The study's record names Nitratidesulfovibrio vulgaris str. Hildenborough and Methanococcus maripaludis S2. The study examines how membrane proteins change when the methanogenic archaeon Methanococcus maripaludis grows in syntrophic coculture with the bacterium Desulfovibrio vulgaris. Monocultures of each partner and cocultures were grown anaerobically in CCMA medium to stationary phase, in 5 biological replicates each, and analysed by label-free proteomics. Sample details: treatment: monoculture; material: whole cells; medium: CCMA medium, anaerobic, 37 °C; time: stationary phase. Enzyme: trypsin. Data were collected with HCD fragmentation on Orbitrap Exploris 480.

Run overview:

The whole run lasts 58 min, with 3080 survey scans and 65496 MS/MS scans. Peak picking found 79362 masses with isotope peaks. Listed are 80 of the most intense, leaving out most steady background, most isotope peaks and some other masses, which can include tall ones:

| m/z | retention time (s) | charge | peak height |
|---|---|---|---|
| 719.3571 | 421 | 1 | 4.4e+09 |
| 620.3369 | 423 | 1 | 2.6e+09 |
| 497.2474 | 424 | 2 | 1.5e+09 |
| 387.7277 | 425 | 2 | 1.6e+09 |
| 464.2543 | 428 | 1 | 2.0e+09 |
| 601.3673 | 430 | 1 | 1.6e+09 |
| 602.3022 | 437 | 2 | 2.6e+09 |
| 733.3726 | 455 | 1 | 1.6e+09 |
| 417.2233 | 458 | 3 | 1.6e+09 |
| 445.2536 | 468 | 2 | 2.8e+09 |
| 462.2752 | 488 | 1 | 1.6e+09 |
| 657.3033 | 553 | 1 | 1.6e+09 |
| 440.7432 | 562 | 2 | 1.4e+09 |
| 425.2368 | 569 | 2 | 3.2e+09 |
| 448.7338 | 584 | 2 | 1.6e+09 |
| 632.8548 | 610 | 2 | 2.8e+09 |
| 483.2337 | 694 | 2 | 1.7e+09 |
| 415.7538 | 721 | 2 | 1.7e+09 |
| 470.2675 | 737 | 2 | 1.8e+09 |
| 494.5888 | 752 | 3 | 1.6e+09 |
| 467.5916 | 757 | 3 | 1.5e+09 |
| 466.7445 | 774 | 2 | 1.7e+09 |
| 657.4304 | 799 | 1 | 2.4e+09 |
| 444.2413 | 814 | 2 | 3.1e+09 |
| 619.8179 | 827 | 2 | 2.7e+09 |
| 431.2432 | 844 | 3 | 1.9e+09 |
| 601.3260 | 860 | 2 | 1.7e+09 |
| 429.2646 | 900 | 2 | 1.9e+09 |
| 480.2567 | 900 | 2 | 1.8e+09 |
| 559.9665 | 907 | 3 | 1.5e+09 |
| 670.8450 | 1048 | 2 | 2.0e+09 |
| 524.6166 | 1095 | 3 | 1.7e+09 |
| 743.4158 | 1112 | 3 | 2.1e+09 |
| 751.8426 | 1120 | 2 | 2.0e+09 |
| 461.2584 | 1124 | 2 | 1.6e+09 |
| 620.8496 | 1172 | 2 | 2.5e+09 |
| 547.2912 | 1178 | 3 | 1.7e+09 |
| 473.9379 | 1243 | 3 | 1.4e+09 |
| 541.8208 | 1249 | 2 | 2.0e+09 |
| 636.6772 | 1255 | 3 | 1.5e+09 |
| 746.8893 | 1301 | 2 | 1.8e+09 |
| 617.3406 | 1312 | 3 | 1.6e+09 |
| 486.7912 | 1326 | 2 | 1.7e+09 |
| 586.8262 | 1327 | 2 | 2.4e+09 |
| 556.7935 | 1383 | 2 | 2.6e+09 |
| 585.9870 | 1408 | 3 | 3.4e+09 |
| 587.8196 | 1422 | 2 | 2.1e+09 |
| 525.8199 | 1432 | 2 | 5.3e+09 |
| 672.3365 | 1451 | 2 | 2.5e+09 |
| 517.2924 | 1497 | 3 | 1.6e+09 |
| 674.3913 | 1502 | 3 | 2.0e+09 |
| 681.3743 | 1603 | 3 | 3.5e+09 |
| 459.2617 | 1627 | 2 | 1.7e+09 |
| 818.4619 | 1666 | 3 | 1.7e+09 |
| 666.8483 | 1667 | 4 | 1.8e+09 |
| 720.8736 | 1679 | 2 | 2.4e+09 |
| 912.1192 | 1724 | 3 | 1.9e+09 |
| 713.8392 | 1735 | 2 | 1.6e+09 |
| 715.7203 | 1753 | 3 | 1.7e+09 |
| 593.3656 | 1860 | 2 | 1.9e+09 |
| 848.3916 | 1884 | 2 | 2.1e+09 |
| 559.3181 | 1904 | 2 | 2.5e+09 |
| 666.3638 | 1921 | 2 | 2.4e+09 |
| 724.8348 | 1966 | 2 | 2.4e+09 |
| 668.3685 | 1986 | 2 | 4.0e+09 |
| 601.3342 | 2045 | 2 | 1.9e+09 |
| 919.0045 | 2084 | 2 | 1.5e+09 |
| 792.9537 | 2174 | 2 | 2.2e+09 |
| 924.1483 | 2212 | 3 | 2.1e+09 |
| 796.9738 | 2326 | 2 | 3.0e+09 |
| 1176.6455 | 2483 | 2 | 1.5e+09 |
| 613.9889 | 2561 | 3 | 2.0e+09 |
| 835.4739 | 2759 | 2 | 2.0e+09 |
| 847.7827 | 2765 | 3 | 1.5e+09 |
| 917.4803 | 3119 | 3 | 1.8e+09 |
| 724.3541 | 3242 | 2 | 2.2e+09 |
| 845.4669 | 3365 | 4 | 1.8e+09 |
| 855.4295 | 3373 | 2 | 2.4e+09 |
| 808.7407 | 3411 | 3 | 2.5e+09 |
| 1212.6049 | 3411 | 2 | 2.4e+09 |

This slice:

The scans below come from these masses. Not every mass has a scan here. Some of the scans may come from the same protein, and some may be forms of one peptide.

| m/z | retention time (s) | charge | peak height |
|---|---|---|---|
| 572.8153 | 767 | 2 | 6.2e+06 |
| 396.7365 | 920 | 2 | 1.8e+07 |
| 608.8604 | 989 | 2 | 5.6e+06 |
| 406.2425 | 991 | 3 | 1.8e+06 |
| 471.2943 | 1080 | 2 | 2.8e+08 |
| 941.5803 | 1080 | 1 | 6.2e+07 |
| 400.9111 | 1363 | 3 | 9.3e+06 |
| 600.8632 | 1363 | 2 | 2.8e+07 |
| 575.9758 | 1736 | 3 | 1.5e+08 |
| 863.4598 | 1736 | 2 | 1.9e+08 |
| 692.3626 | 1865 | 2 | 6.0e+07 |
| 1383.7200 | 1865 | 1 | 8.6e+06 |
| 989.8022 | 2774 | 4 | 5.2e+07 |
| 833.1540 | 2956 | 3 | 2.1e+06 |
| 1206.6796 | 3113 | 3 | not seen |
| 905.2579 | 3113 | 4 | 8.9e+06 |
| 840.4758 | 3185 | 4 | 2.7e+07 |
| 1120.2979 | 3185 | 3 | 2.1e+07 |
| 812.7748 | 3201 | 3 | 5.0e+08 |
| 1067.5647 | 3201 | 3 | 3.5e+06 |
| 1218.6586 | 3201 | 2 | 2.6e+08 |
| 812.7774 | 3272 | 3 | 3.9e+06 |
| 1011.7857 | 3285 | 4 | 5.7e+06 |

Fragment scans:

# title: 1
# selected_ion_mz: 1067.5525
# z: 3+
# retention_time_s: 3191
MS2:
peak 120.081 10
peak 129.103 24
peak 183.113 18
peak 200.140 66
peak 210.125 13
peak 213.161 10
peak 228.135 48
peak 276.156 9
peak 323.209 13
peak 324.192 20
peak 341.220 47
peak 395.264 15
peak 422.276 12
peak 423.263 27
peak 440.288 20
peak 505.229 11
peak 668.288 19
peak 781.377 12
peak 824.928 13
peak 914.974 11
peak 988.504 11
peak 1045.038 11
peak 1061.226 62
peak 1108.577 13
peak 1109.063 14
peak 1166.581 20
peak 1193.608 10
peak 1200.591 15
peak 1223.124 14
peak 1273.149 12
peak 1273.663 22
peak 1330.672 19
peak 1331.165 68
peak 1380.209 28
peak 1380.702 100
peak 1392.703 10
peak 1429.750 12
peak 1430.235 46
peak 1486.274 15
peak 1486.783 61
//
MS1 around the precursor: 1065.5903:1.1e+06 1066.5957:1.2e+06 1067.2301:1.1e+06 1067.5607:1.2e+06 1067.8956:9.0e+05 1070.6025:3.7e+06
Top candidate: QVLVVDTLDQ[+0.9840]IFGKLEAEGYAKIYNDEK as its M+1 isotope
ID confidence: good
Runners-up: QVLVVDTLDQIFGKLEAEGYAKIYNDEK as its M+2 isotope, speculative
Protein: Small ribosomal subunit protein eS24 (rps24e, P61193)
Peak identities for the leading candidate: 276.156 [y2 +EK] | 505.229 [y4 +ND] | 668.288 [y5 +Y] | 781.377 [y6 +I] | 1200.591 [y10] | 1109.063 [y19++] | 1166.581 [y20++ +D] | 1223.124 [y21++ +L] | 1273.663 [y22++ +T] | 1331.165 [y23++ +D] | 1380.702 [y24++ +V] | 1430.235 [y25++ +V] | 1486.783 [y26++ +L] | 228.135 [b2 +QV] | 341.220 [b3 +L] | 440.288 [b4 +V] | 1429.750 [b13] | 129.103 [y1-H2O] | 210.125 [b2-H2O] | 323.209 [b3-H2O] | 324.192 [b3-NH3] | 422.276 [b4-H2O] | 423.263 [b4-NH3] | 200.140 [a2] | 1061.226 [precursor-H2O+++] | 213.161 [int. VL] | 120.081 [imm. F]

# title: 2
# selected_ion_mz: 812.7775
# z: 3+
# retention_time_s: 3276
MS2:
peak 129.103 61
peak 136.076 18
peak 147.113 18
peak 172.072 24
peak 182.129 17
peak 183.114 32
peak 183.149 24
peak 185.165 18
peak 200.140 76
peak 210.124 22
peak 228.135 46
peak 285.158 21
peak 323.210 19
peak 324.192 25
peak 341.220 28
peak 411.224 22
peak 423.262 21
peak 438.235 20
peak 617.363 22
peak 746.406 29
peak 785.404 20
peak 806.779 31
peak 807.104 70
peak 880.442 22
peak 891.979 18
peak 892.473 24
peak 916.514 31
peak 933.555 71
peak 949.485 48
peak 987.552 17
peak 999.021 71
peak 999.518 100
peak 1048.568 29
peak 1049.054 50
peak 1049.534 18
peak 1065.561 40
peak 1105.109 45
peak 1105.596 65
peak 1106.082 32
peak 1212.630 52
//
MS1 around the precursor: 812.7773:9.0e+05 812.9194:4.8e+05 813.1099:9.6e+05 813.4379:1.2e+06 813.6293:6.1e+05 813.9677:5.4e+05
Top candidate: QVLVVDTLDQIFGKLEAEGYAK
ID confidence: good
Protein: Small ribosomal subunit protein eS24 (rps24e, P61193)
Peak identities: 147.113 [y1 +K] | 438.235 [y4 +GYA] | 880.442 [y8] | 1065.561 [y10 +GK] | 1212.630 [y11 +F] | 891.979 [y16++] | 949.485 [y17++ +D] | 999.021 [y18++ +V] | 1048.568 [y19++ +V] | 1105.109 [y20++ +L] | 228.135 [b2 +QV] | 341.220 [b3 +L] | 129.103 [y1-H2O] | 210.124 [b2-H2O] | 323.210 [b3-H2O] | 324.192 [b3-NH3] | 423.262 [b4-NH3] | 200.140 [a2] | 806.779 [precursor-H2O+++] | 807.104 [precursor-NH3+++] | 136.076 [imm. Y] | 892.473 [y16++ 13C] | 999.518 [y18++ 13C]

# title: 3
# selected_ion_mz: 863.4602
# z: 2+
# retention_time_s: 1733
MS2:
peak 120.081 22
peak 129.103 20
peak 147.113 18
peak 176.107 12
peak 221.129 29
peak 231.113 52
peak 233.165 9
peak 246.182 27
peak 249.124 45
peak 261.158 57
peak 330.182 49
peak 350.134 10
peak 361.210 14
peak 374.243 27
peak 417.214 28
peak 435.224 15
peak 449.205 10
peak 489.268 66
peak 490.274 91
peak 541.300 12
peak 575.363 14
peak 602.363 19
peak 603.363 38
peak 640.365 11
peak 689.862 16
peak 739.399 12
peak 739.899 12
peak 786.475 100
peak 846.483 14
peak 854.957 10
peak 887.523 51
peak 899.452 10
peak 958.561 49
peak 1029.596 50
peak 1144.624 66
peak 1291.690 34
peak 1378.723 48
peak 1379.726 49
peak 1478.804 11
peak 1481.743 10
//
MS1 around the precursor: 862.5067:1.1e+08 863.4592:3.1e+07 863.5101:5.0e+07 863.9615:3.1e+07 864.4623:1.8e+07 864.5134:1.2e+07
Top candidate: FTVSFDAATPSIKDVK
ID confidence: firm
Protein: Small ribosomal subunit protein eS24 (rps24e, P61193)
Peak identities: 147.113 [y1 +K] | 246.182 [y2 +V] | 361.210 [y3 +D] | 786.475 [y7] | 887.523 [y8 +T] | 958.561 [y9 +A] | 1029.596 [y10 +A] | 1144.624 [y11 +D] | 1291.690 [y12 +F] | 1378.723 [y13 +S] | 689.862 [y13++] | 739.399 [y14++ +V] | 249.124 [b2 +FT] | 435.224 [b4 +VS] | 129.103 [y1-H2O] | 231.113 [b2-H2O] | 330.182 [b3-H2O] | 417.214 [b4-H2O] | 221.129 [a2] | 350.134 [int. SFD] | 449.205 [int. VSFD] | 541.300 [int. PSIKD] | 640.365 [int. PSIKDV] | 120.081 [imm. F] | 739.899 [y14++ 13C] | 1379.726 [y13 13C]

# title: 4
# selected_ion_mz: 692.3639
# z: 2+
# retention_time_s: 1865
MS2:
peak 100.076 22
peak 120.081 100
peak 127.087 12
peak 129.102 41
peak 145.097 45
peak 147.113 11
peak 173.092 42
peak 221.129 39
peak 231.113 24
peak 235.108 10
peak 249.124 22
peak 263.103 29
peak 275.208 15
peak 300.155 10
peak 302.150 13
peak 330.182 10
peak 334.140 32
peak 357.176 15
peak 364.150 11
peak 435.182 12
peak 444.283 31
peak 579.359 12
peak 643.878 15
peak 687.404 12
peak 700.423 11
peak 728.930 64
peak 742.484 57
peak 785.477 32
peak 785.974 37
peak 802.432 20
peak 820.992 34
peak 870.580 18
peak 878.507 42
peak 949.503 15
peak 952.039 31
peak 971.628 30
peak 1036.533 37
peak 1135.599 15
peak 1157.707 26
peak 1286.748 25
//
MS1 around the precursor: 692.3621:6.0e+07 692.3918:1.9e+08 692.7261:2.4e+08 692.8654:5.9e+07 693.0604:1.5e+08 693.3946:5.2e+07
Against scan 3, the neutral mass is about 342.19 Da lighter. Shared peaks include that scan's b2 and y1. Shifted by that mass: that scan's y7 to 444.283 (y4 here), y10 to 687.404 (y7 here), y11 to 802.432 (y8 here), y12 to 949.503 (y9 here), y13 to 1036.533 (y10 here).
Top candidate: FTVSFDAATPSIK
ID confidence: firm
Protein: Small ribosomal subunit protein eS24 (rps24e, P61193)
Peak identities: 147.113 [y1 +K] | 444.283 [y4 +PSI] | 687.404 [y7 +AAT] | 802.432 [y8 +D] | 949.503 [y9 +F] | 1036.533 [y10 +S] | 1135.599 [y11 +V] | 249.124 [b2 +FT] | 129.102 [y1-H2O] | 231.113 [b2-H2O] | 330.182 [b3-H2O] | 221.129 [a2] | 334.140 [int. FDA] | 357.176 [int. ATPS] | 120.081 [imm. F]
Probable co-eluting peptide: ATFDALGIEWTKPVGTIKK (3+), giving 173.092 [b2] | 275.208 [y2] | 742.484 [y7] | 870.580 [y8] | 971.628 [y9] | 1157.707 [y10] | 1286.748 [y11]

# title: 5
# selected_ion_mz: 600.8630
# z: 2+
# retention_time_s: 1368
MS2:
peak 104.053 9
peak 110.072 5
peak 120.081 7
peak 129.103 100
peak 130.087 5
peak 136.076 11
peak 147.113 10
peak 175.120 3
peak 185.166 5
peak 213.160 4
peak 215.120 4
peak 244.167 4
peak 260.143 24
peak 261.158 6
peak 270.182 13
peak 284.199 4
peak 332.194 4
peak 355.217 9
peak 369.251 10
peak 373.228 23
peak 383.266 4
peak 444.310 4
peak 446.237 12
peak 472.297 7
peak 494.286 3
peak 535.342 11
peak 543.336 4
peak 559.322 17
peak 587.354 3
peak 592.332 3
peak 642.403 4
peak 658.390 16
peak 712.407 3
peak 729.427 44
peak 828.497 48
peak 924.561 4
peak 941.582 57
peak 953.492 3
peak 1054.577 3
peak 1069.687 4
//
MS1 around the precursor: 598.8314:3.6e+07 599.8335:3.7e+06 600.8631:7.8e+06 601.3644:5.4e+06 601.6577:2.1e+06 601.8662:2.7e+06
Top candidate: MKLVAVLNANK
ID confidence: firm
Protein: Small ribosomal subunit protein eS24 (rps24e, P61193)
Peak identities: 147.113 [y1 +K] | 261.158 [y2 +N] | 332.194 [y3 +A] | 446.237 [y4 +N] | 559.322 [y5 +L] | 658.390 [y6 +V] | 729.427 [y7 +A] | 828.497 [y8 +V] | 941.582 [y9 +L] | 1069.687 [y10 +K] | 535.342 [y10++] | 260.143 [b2 +MK] | 373.228 [b3 +L] | 472.297 [b4 +V] | 543.336 [b5 +A] | 642.403 [b6 +V] | 129.103 [y1-H2O] | 130.087 [y1-NH3] | 712.407 [y7-NH3] | 924.561 [y9-NH3] | 355.217 [b3-H2O] | 185.166 [int. LV-CO] | 213.160 [int. LV] | 270.182 [int. VAV] | 284.199 [int. LVA] | 383.266 [int. LVAV] | 104.053 [imm. M]

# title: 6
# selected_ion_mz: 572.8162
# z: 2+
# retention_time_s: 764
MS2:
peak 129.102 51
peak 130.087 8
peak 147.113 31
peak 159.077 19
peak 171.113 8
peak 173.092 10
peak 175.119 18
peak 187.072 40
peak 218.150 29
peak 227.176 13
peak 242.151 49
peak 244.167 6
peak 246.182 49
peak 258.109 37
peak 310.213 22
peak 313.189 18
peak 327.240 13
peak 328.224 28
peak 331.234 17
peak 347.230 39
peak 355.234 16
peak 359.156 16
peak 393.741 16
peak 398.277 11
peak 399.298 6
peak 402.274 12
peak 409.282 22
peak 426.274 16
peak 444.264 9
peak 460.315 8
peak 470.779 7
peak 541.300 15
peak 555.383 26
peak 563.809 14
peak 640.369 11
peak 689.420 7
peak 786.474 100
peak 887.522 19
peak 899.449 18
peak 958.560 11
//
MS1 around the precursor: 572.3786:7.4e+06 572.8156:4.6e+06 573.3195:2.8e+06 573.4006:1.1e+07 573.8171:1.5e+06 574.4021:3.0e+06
Against scan 3, the neutral mass is about 581.29 Da lighter. Recurring here: that scan's y1, y2, y7, y8 and y9.
Top candidate: DAATPSIKDVK
ID confidence: firm
Protein: Small ribosomal subunit protein eS24 (rps24e, P61193)
Peak identities: 147.113 [y1 +K] | 246.182 [y2 +V] | 689.420 [y6] | 786.474 [y7 +P] | 393.741 [y7++] | 887.522 [y8 +T] | 444.264 [y8++] | 958.560 [y9 +A] | 187.072 [b2 +DA] | 258.109 [b3 +A] | 359.156 [b4 +T] | 899.449 [b9] | 129.102 [y1-H2O] | 130.087 [y1-NH3] | 470.779 [y9-H2O++] | 159.077 [a2] | 563.809 [precursor-H2O++] | 173.092 [int. AT] | 426.274 [int. PSIK] | 541.300 [int. PSIKD] | 640.369 [int. PSIKDV]

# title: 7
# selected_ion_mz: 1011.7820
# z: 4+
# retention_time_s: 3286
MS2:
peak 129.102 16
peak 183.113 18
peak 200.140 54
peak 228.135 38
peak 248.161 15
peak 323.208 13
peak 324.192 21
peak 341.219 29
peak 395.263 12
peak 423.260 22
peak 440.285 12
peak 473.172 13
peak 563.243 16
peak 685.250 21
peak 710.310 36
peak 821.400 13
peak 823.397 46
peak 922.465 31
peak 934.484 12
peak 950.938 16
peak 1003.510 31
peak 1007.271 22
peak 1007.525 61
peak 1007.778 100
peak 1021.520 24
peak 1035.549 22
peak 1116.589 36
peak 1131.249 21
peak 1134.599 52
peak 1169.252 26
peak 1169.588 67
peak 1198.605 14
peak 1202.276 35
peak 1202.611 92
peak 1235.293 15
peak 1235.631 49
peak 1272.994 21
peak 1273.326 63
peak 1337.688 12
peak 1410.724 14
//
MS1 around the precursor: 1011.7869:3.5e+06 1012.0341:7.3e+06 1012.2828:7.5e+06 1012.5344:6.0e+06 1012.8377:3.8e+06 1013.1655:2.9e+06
Top candidate: QVLVVDTLDQIFGKLEAEGYAKIYNDEKAMATIETK
ID confidence: tentative
Protein: Small ribosomal subunit protein eS24 (rps24e, P61193), if the peptide is right
Peak identities: 248.161 [y2 +TK] | 1410.724 [y25++] | 1169.252 [y31+++] | 1202.276 [y32+++ +V] | 1235.293 [y33+++ +V] | 1272.994 [y34+++ +L] | 228.135 [b2 +QV] | 341.219 [b3 +L] | 440.285 [b4 +V] | 129.102 [y1-H2O] | 323.208 [b3-H2O] | 324.192 [b3-NH3] | 423.260 [b4-NH3] | 200.140 [a2] | 1007.271 [precursor-H2O++++] | 1007.525 [precursor-NH3++++] | 1007.778 [precursor-NH3++++ 13C] | 1169.588 [y31+++ 13C] | 1202.611 [y32+++ 13C] | 1235.631 [y33+++ 13C] | 1273.326 [y34+++ 13C]
Probable co-eluting peptide: HPAGLMDVLSIPEMDETYLVLFDESGR (3+), giving 563.243 [y5] | 710.310 [y6] | 821.400 [b8] | 823.397 [y7] | 922.465 [y8] | 934.484 [b9] | 1021.520 [b10] | 1035.549 [y9] | 1134.599 [b11] | 1198.605 [y10]

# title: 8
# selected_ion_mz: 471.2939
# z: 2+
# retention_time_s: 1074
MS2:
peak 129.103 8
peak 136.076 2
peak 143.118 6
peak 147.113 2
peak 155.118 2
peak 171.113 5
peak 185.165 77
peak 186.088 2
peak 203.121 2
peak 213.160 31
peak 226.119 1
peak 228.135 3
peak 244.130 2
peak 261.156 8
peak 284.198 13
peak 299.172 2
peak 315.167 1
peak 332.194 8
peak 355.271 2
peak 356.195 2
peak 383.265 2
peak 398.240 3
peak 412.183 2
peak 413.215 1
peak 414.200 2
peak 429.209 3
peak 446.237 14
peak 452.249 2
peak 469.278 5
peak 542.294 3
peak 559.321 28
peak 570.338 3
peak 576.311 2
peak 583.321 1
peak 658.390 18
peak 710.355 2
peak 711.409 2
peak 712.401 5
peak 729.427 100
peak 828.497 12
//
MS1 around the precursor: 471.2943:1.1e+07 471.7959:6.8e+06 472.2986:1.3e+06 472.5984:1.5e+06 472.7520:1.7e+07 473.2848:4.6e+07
Against scan 5, this peptide measures about 259.14 Da lighter. Recurring here: that scan's y1, y2, y3, y4, y5, y6, y7 and y8. Moved by the same mass: scan 5's b4 to 213.160 (b2 here), b5 to 284.198 (b3 here), b6 to 383.265 (b4 here).
Top candidate: LVAVLNANK
ID confidence: firm
Protein: Small ribosomal subunit protein eS24 (rps24e, P61193)
Peak identities: 147.113 [y1 +K] | 261.156 [y2 +N] | 332.194 [y3 +A] | 446.237 [y4 +N] | 559.321 [y5 +L] | 658.390 [y6 +V] | 729.427 [y7 +A] | 828.497 [y8 +V] | 213.160 [b2 +LV] | 284.198 [b3 +A] | 383.265 [b4 +V] | 129.103 [y1-H2O] | 244.130 [y2-NH3] | 315.167 [y3-NH3] | 429.209 [y4-NH3] | 542.294 [y5-NH3] | 712.401 [y7-NH3] | 185.165 [a2] | 355.271 [a4] | 143.118 [int. VA-CO] | 171.113 [int. VA] | 186.088 [int. NA] | 228.135 [int. LN] | 299.172 [int. LNA] | 398.240 [int. AVLN] | 413.215 [int. LNAN]

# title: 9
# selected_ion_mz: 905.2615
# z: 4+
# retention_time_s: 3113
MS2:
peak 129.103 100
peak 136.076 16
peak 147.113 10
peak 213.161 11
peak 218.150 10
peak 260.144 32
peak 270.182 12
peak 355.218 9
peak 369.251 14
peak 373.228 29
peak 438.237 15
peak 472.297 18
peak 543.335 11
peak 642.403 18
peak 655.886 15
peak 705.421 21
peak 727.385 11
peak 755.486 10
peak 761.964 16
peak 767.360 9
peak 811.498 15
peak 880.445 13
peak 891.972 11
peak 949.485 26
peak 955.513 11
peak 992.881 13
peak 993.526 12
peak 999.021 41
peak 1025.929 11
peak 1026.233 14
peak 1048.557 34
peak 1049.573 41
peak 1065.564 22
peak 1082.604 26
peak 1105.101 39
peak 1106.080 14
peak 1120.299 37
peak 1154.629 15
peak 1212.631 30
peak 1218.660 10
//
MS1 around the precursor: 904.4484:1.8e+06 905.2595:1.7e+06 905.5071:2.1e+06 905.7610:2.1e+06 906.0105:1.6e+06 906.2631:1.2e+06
Compared with scan 2, this peptide measures about 1181.71 Da heavier. Recurring here: scan 2's y8, y10, y11, y16++, y17++, y18++, y19++ and y20++.
Top candidate: MKLVAVLNANKQVLVVDTLDQIFGKLEAEGYAK
ID confidence: firm
Protein: Small ribosomal subunit protein eS24 (rps24e, P61193)
Peak identities: 147.113 [y1 +K] | 218.150 [y2 +A] | 438.237 [y4 +GY] | 767.360 [y7 +EAE] | 880.445 [y8 +L] | 1065.564 [y10 +GK] | 1212.631 [y11 +F] | 727.385 [y13++ +QI] | 891.972 [y16++ +TLD] | 949.485 [y17++ +D] | 999.021 [y18++ +V] | 1048.557 [y19++ +V] | 1105.101 [y20++ +L] | 1154.629 [y21++ +V] | 1218.660 [y22++ +Q] | 992.881 [y27+++] | 1049.573 [y29+++ +AV] | 1082.604 [y30+++ +V] | 1120.299 [y31+++ +L] | 260.144 [b2 +MK] | 373.228 [b3 +L] | 472.297 [b4 +V] | 543.335 [b5 +A] | 642.403 [b6 +V] | 755.486 [b7 +L] | 655.886 [b12++] | 705.421 [b13++ +V] | 761.964 [b14++ +L] | 811.498 [b15++ +V] | 129.103 [y1-H2O] | 355.218 [b3-H2O] | 213.161 [int. LV] | 270.182 [int. VAV] | 136.076 [imm. Y]

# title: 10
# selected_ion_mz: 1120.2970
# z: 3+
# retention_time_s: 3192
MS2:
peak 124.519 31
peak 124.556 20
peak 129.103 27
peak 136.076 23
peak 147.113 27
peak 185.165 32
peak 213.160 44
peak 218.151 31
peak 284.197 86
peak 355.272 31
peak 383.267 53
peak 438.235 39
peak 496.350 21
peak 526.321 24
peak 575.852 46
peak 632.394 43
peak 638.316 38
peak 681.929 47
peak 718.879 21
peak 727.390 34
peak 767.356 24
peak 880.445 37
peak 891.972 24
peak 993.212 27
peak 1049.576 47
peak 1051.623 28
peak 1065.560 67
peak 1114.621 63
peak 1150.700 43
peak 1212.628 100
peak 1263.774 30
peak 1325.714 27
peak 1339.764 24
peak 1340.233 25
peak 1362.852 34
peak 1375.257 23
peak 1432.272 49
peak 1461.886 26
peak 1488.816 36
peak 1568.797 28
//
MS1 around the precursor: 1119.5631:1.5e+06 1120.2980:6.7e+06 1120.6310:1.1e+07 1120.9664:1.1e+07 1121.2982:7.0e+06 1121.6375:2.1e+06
Against scan 9, the neutral mass is about 259.15 Da lighter. The peaks in common include scan 9's y4, y7, y8, y10, y11, y13++, y16++ and y29+++. Shifted by that mass, divided by the ion's charge: scan 9's b7 to 496.350 (b5 here), b12++ to 526.321 (b10++ here), b13++ to 575.852 (b11++ here), b14++ to 632.394 (b12++ here), b15++ to 681.929 (b13++ here).
Top candidate: LVAVLNANKQVLVVDTLDQIFGKLEAEGYAK
ID confidence: firm
Protein: Small ribosomal subunit protein eS24 (rps24e, P61193)
Peak identities: 147.113 [y1 +K] | 218.151 [y2 +A] | 438.235 [y4 +GY] | 638.316 [y6 +AE] | 767.356 [y7 +E] | 880.445 [y8 +L] | 1065.560 [y10 +GK] | 1212.628 [y11 +F] | 1325.714 [y12 +I] | 727.390 [y13++ +Q] | 1568.797 [y14 +D] | 891.972 [y16++ +TL] | 1375.257 [y25++] | 1432.272 [y26++ +N] | 1488.816 [y27++ +L] | 1049.576 [y29+++ +AV] | 213.160 [b2 +LV] | 284.197 [b3 +A] | 383.267 [b4 +V] | 496.350 [b5 +L] | 1051.623 [b10] | 526.321 [b10++] | 1150.700 [b11 +V] | 575.852 [b11++] | 1263.774 [b12 +L] | 632.394 [b12++] | 1362.852 [b13 +V] | 681.929 [b13++] | 129.103 [y1-H2O] | 718.879 [y13-NH3++] | 185.165 [a2] | 355.272 [a4] | 1114.621 [precursor-NH3+++] | 136.076 [imm. Y]

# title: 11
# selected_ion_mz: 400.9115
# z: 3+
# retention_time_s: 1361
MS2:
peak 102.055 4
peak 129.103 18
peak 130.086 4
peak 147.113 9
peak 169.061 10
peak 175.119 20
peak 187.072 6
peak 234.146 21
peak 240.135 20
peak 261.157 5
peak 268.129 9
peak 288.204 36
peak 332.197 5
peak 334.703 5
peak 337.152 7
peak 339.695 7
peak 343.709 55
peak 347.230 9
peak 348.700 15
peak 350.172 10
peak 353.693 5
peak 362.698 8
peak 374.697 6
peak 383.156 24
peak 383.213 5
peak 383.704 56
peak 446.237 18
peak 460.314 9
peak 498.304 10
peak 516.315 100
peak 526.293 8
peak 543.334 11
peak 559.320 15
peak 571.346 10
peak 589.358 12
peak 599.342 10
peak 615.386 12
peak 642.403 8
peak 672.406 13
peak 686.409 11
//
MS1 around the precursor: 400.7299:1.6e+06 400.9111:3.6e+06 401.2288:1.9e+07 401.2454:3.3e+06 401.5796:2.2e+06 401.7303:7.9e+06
The same neutral mass as scan 5, at another charge and at about the same time. Shared peaks include scan 5's b5, b6, y1, y2, y3, y4 and y5.
Top candidate: MKLVAVLNANK
ID confidence: good
Protein: Small ribosomal subunit protein eS24 (rps24e, P61193)
Peak identities: 147.113 [y1 +K] | 261.157 [y2 +N] | 332.197 [y3 +A] | 446.237 [y4 +N] | 559.320 [y5 +L] | 543.334 [b5] | 642.403 [b6 +V] | 129.103 [y1-H2O] | 130.086 [y1-NH3]

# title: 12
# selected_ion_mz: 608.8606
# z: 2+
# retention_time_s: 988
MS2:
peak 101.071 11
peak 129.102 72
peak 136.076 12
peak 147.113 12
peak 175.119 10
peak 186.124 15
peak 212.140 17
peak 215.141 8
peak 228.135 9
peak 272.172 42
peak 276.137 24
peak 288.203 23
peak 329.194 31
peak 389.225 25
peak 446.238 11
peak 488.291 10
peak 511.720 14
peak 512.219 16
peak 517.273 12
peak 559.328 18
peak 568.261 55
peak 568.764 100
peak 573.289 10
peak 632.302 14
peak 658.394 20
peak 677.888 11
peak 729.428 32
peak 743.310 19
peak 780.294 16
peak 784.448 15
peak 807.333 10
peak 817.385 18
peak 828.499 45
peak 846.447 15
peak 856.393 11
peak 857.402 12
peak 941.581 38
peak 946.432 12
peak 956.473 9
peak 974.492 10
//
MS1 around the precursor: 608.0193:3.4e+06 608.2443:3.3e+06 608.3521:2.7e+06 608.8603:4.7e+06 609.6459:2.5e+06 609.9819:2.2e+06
Compared with scan 11, the neutral mass is about 15.99 Da heavier. Shared peaks include scan 11's y1 and y4. Moved by the same mass: scan 11's b5 to 559.328, b6 to 658.394.
Top candidate: M[+15.9949]KLVAVLNANK
ID confidence: firm
Protein: Small ribosomal subunit protein eS24 (rps24e, P61193)
Peak identities: 147.113 [y1 +K] | 446.238 [y4 +NAN] | 729.428 [y7 +AVL] | 828.499 [y8 +V] | 941.581 [y9 +L] | 276.137 [b2 +M[+15.9949]K] | 389.225 [b3 +L] | 488.291 [b4 +V] | 559.328 [b5 +A] | 658.394 [b6 +V] | 129.102 [y1-H2O] | 212.140 [b2-CH4SO]

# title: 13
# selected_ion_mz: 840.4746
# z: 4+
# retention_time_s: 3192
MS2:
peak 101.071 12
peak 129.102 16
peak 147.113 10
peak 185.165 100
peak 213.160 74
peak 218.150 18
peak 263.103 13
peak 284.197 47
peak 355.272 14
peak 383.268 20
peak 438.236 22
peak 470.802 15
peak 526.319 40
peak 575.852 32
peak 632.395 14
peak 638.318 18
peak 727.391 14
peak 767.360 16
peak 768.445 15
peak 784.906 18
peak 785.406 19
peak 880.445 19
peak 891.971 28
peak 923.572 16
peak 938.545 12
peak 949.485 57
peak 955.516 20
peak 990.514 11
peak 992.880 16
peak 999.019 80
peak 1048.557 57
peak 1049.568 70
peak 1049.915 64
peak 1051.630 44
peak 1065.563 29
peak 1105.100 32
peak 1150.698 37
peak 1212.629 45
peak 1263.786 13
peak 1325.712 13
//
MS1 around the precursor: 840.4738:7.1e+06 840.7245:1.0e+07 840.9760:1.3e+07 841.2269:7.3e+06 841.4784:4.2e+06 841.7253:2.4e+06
The same neutral mass as scan 10, at another charge and at about the same time. Recurring here: that scan's y6, y7, y8, y10, y11, y12, y13++ and y16++.
Top candidate: LVAVLNANKQVLVVDTLDQIFGKLEAEGYAK
ID confidence: firm
Protein: Small ribosomal subunit protein eS24 (rps24e, P61193)
Peak identities: 147.113 [y1 +K] | 218.150 [y2 +A] | 438.236 [y4 +GY] | 638.318 [y6 +AE] | 767.360 [y7 +E] | 880.445 [y8 +L] | 1065.563 [y10 +GK] | 1212.629 [y11 +F] | 1325.712 [y12 +I] | 727.391 [y13++ +Q] | 784.906 [y14++ +D] | 891.971 [y16++ +TL] | 949.485 [y17++ +D] | 999.019 [y18++ +V] | 1048.557 [y19++ +V] | 1105.100 [y20++ +L] | 992.880 [y27+++] | 213.160 [b2 +LV] | 284.197 [b3 +A] | 383.268 [b4 +V] | 923.572 [b9] | 1051.630 [b10 +Q] | 526.319 [b10++] | 1150.698 [b11 +V] | 575.852 [b11++] | 1263.786 [b12 +L] | 632.395 [b12++] | 129.102 [y1-H2O] | 185.165 [a2] | 355.272 [a4] | 101.071 [imm. Q] | 785.406 [y14++ 13C]

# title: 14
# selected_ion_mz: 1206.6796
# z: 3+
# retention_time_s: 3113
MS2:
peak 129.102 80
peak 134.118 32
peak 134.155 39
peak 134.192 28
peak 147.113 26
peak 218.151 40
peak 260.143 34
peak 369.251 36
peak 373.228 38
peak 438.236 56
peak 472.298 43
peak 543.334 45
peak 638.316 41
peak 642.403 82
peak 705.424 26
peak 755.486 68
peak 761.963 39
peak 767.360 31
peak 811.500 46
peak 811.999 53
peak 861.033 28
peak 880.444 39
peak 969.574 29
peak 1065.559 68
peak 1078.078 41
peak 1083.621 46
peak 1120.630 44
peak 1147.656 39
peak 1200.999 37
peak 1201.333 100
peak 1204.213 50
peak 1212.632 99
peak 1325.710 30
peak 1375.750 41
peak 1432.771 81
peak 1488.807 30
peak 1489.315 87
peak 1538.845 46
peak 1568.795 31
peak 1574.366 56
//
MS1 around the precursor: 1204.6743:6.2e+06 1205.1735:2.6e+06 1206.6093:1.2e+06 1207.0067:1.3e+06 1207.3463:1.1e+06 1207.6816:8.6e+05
The same neutral mass as scan 9, at another charge and at about the same time. Recurring here: scan 9's b15++, y1, y2, y4, y7, y8, y10 and y11.
Top candidate: MKLVAVLNANKQVLVVDTLDQIFGKLEAEGYAK
ID confidence: firm
Protein: Small ribosomal subunit protein eS24 (rps24e, P61193)
Peak identities: 147.113 [y1 +K] | 218.151 [y2 +A] | 438.236 [y4 +GY] | 638.316 [y6 +AE] | 767.360 [y7 +E] | 880.444 [y8 +L] | 1065.559 [y10 +GK] | 1212.632 [y11 +F] | 1325.710 [y12 +I] | 1568.795 [y14 +DQ] | 1488.807 [y27++] | 260.143 [b2 +MK] | 373.228 [b3 +L] | 472.298 [b4 +V] | 543.334 [b5 +A] | 642.403 [b6 +V] | 755.486 [b7 +L] | 705.424 [b13++] | 761.963 [b14++ +L] | 811.500 [b15++ +V] | 861.033 [b16++ +V] | 129.102 [y1-H2O] | 1200.999 [precursor-NH3+++] | 811.999 [b15++ 13C] | 1201.333 [precursor-NH3+++ 13C] | 1489.315 [y27++ 13C]

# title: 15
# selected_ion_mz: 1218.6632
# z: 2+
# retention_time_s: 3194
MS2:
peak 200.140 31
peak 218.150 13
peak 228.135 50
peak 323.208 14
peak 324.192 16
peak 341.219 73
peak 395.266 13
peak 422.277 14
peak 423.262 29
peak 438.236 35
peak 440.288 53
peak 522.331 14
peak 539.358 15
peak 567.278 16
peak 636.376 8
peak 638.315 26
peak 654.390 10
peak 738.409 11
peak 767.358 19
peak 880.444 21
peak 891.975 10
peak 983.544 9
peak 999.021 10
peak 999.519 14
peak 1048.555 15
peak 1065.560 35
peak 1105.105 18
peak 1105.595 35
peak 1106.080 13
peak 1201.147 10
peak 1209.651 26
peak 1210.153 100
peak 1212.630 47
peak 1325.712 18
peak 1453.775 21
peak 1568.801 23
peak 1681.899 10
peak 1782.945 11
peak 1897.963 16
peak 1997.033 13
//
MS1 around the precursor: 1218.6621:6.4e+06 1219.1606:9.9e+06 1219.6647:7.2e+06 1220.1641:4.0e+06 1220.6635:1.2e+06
The same neutral mass as scan 2, at another charge. The peaks in common include scan 2's y4, y8, y10, y11, y16++, y18++, y19++ and y20++.
Top candidate: QVLVVDTLDQIFGKLEAEGYAK
ID confidence: firm
Protein: Small ribosomal subunit protein eS24 (rps24e, P61193)
Peak identities: 218.150 [y2 +AK] | 438.236 [y4 +GY] | 567.278 [y5 +E] | 638.315 [y6 +A] | 767.358 [y7 +E] | 880.444 [y8 +L] | 1065.560 [y10 +GK] | 1212.630 [y11 +F] | 1325.712 [y12 +I] | 1453.775 [y13 +Q] | 1568.801 [y14 +D] | 1681.899 [y15 +L] | 1782.945 [y16 +T] | 891.975 [y16++] | 1897.963 [y17 +D] | 1997.033 [y18 +V] | 999.021 [y18++] | 1048.555 [y19++ +V] | 1105.105 [y20++ +L] | 228.135 [b2 +QV] | 341.219 [b3 +L] | 440.288 [b4 +V] | 539.358 [b5 +V] | 654.390 [b6 +D] | 983.544 [b9 +TLD] | 323.208 [b3-H2O] | 324.192 [b3-NH3] | 422.277 [b4-H2O] | 423.262 [b4-NH3] | 522.331 [b5-NH3] | 636.376 [b6-H2O] | 738.409 [b7-NH3] | 200.140 [a2] | 1209.651 [precursor-H2O++] | 1210.153 [precursor-NH3++] | 999.519 [y18++ 13C]

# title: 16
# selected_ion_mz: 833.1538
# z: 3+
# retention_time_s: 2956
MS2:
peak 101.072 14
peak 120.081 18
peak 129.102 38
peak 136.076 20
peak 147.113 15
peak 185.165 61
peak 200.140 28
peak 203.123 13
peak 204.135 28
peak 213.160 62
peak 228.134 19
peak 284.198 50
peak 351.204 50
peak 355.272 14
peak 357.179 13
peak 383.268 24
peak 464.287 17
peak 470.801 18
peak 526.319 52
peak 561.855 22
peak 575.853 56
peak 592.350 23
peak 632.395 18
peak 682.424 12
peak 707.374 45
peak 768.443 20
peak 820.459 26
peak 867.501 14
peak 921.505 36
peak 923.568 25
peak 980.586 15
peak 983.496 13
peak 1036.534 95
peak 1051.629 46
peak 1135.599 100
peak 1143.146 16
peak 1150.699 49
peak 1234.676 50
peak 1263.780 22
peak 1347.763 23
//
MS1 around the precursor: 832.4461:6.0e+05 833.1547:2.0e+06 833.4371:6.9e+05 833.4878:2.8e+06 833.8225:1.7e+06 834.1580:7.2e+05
Compared with scan 10, the neutral mass is about 861.43 Da lighter. The peaks in common include scan 10's b4, b10, b10++, b11, b11++, b12, b12++ and y1. Shifted by that mass: scan 10's y10 to 204.135 (y2 here), y11 to 351.204 (y3 here), y12 to 464.287 (y4 here), y14 to 707.374 (y6 here).
Top candidate: LVAVLNANKQVLVVDTLDQIFGK
ID confidence: firm
Protein: Small ribosomal subunit protein eS24 (rps24e, P61193)
Peak identities: 147.113 [y1 +K] | 204.135 [y2 +G] | 351.204 [y3 +F] | 464.287 [y4 +I] | 592.350 [y5 +Q] | 707.374 [y6 +D] | 820.459 [y7 +L] | 921.505 [y8 +T] | 1036.534 [y9 +D] | 1135.599 [y10 +V] | 1234.676 [y11 +V] | 1347.763 [y12 +L] | 1143.146 [y21++] | 213.160 [b2 +LV] | 284.198 [b3 +A] | 383.268 [b4 +V] | 923.568 [b9] | 1051.629 [b10 +Q] | 526.319 [b10++] | 1150.699 [b11 +V] | 575.853 [b11++] | 1263.780 [b12 +L] | 632.395 [b12++] | 129.102 [y1-H2O] | 185.165 [a2] | 355.272 [a4] | 200.140 [int. LN-CO] | 228.134 [int. LN] | 357.179 [int. LDQ] | 101.072 [imm. Q] | 120.081 [imm. F]

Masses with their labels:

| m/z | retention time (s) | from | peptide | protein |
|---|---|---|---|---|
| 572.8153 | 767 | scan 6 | DAATPSIKDVK | rps24e |
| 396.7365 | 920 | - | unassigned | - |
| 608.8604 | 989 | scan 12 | M[+15.9949]KLVAVLNANK | rps24e |
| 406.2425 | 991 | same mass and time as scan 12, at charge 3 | M[+15.9949]KLVAVLNANK | rps24e |
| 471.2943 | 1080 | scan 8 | LVAVLNANK | rps24e |
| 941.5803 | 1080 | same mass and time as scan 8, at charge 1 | LVAVLNANK | rps24e |
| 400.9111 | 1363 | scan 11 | MKLVAVLNANK | rps24e |
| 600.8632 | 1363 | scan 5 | MKLVAVLNANK | rps24e |
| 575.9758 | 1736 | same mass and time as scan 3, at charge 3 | FTVSFDAATPSIKDVK | rps24e |
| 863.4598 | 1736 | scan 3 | FTVSFDAATPSIKDVK | rps24e |
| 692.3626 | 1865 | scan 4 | FTVSFDAATPSIK | rps24e |
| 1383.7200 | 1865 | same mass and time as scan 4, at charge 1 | FTVSFDAATPSIK | rps24e |
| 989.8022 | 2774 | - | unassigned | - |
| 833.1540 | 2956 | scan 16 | LVAVLNANKQVLVVDTLDQIFGK | rps24e |
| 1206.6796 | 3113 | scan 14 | MKLVAVLNANKQVLVVDTLDQIFGKLEAEGYAK | rps24e |
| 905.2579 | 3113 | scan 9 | MKLVAVLNANKQVLVVDTLDQIFGKLEAEGYAK | rps24e |
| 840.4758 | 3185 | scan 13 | LVAVLNANKQVLVVDTLDQIFGKLEAEGYAK | rps24e |
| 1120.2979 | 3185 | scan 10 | LVAVLNANKQVLVVDTLDQIFGKLEAEGYAK | rps24e |
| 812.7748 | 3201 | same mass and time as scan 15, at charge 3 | QVLVVDTLDQIFGKLEAEGYAK | rps24e |
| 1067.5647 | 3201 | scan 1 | QVLVVDTLDQ[+0.9840]IFGKLEAEGYAKIYNDEK as its M+1 isotope | rps24e |
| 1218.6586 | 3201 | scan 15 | QVLVVDTLDQIFGKLEAEGYAK | rps24e |
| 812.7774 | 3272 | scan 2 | QVLVVDTLDQIFGKLEAEGYAK | rps24e |
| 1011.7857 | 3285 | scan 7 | QVLVVDTLDQIFGKLEAEGYAKIYNDEKAMATIETK (uncertain) | rps24e, if the peptide is right |

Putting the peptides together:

- Scans 1, 2, 3, 4, 5, 6, 8, 9, 10, 11, 12, 13, 14, 15 and 16: 10 peptides of Small ribosomal subunit protein eS24 (rps24e, P61193). These scans cover residues 21-75 of its 102 residues. Scan 7 may belong here too.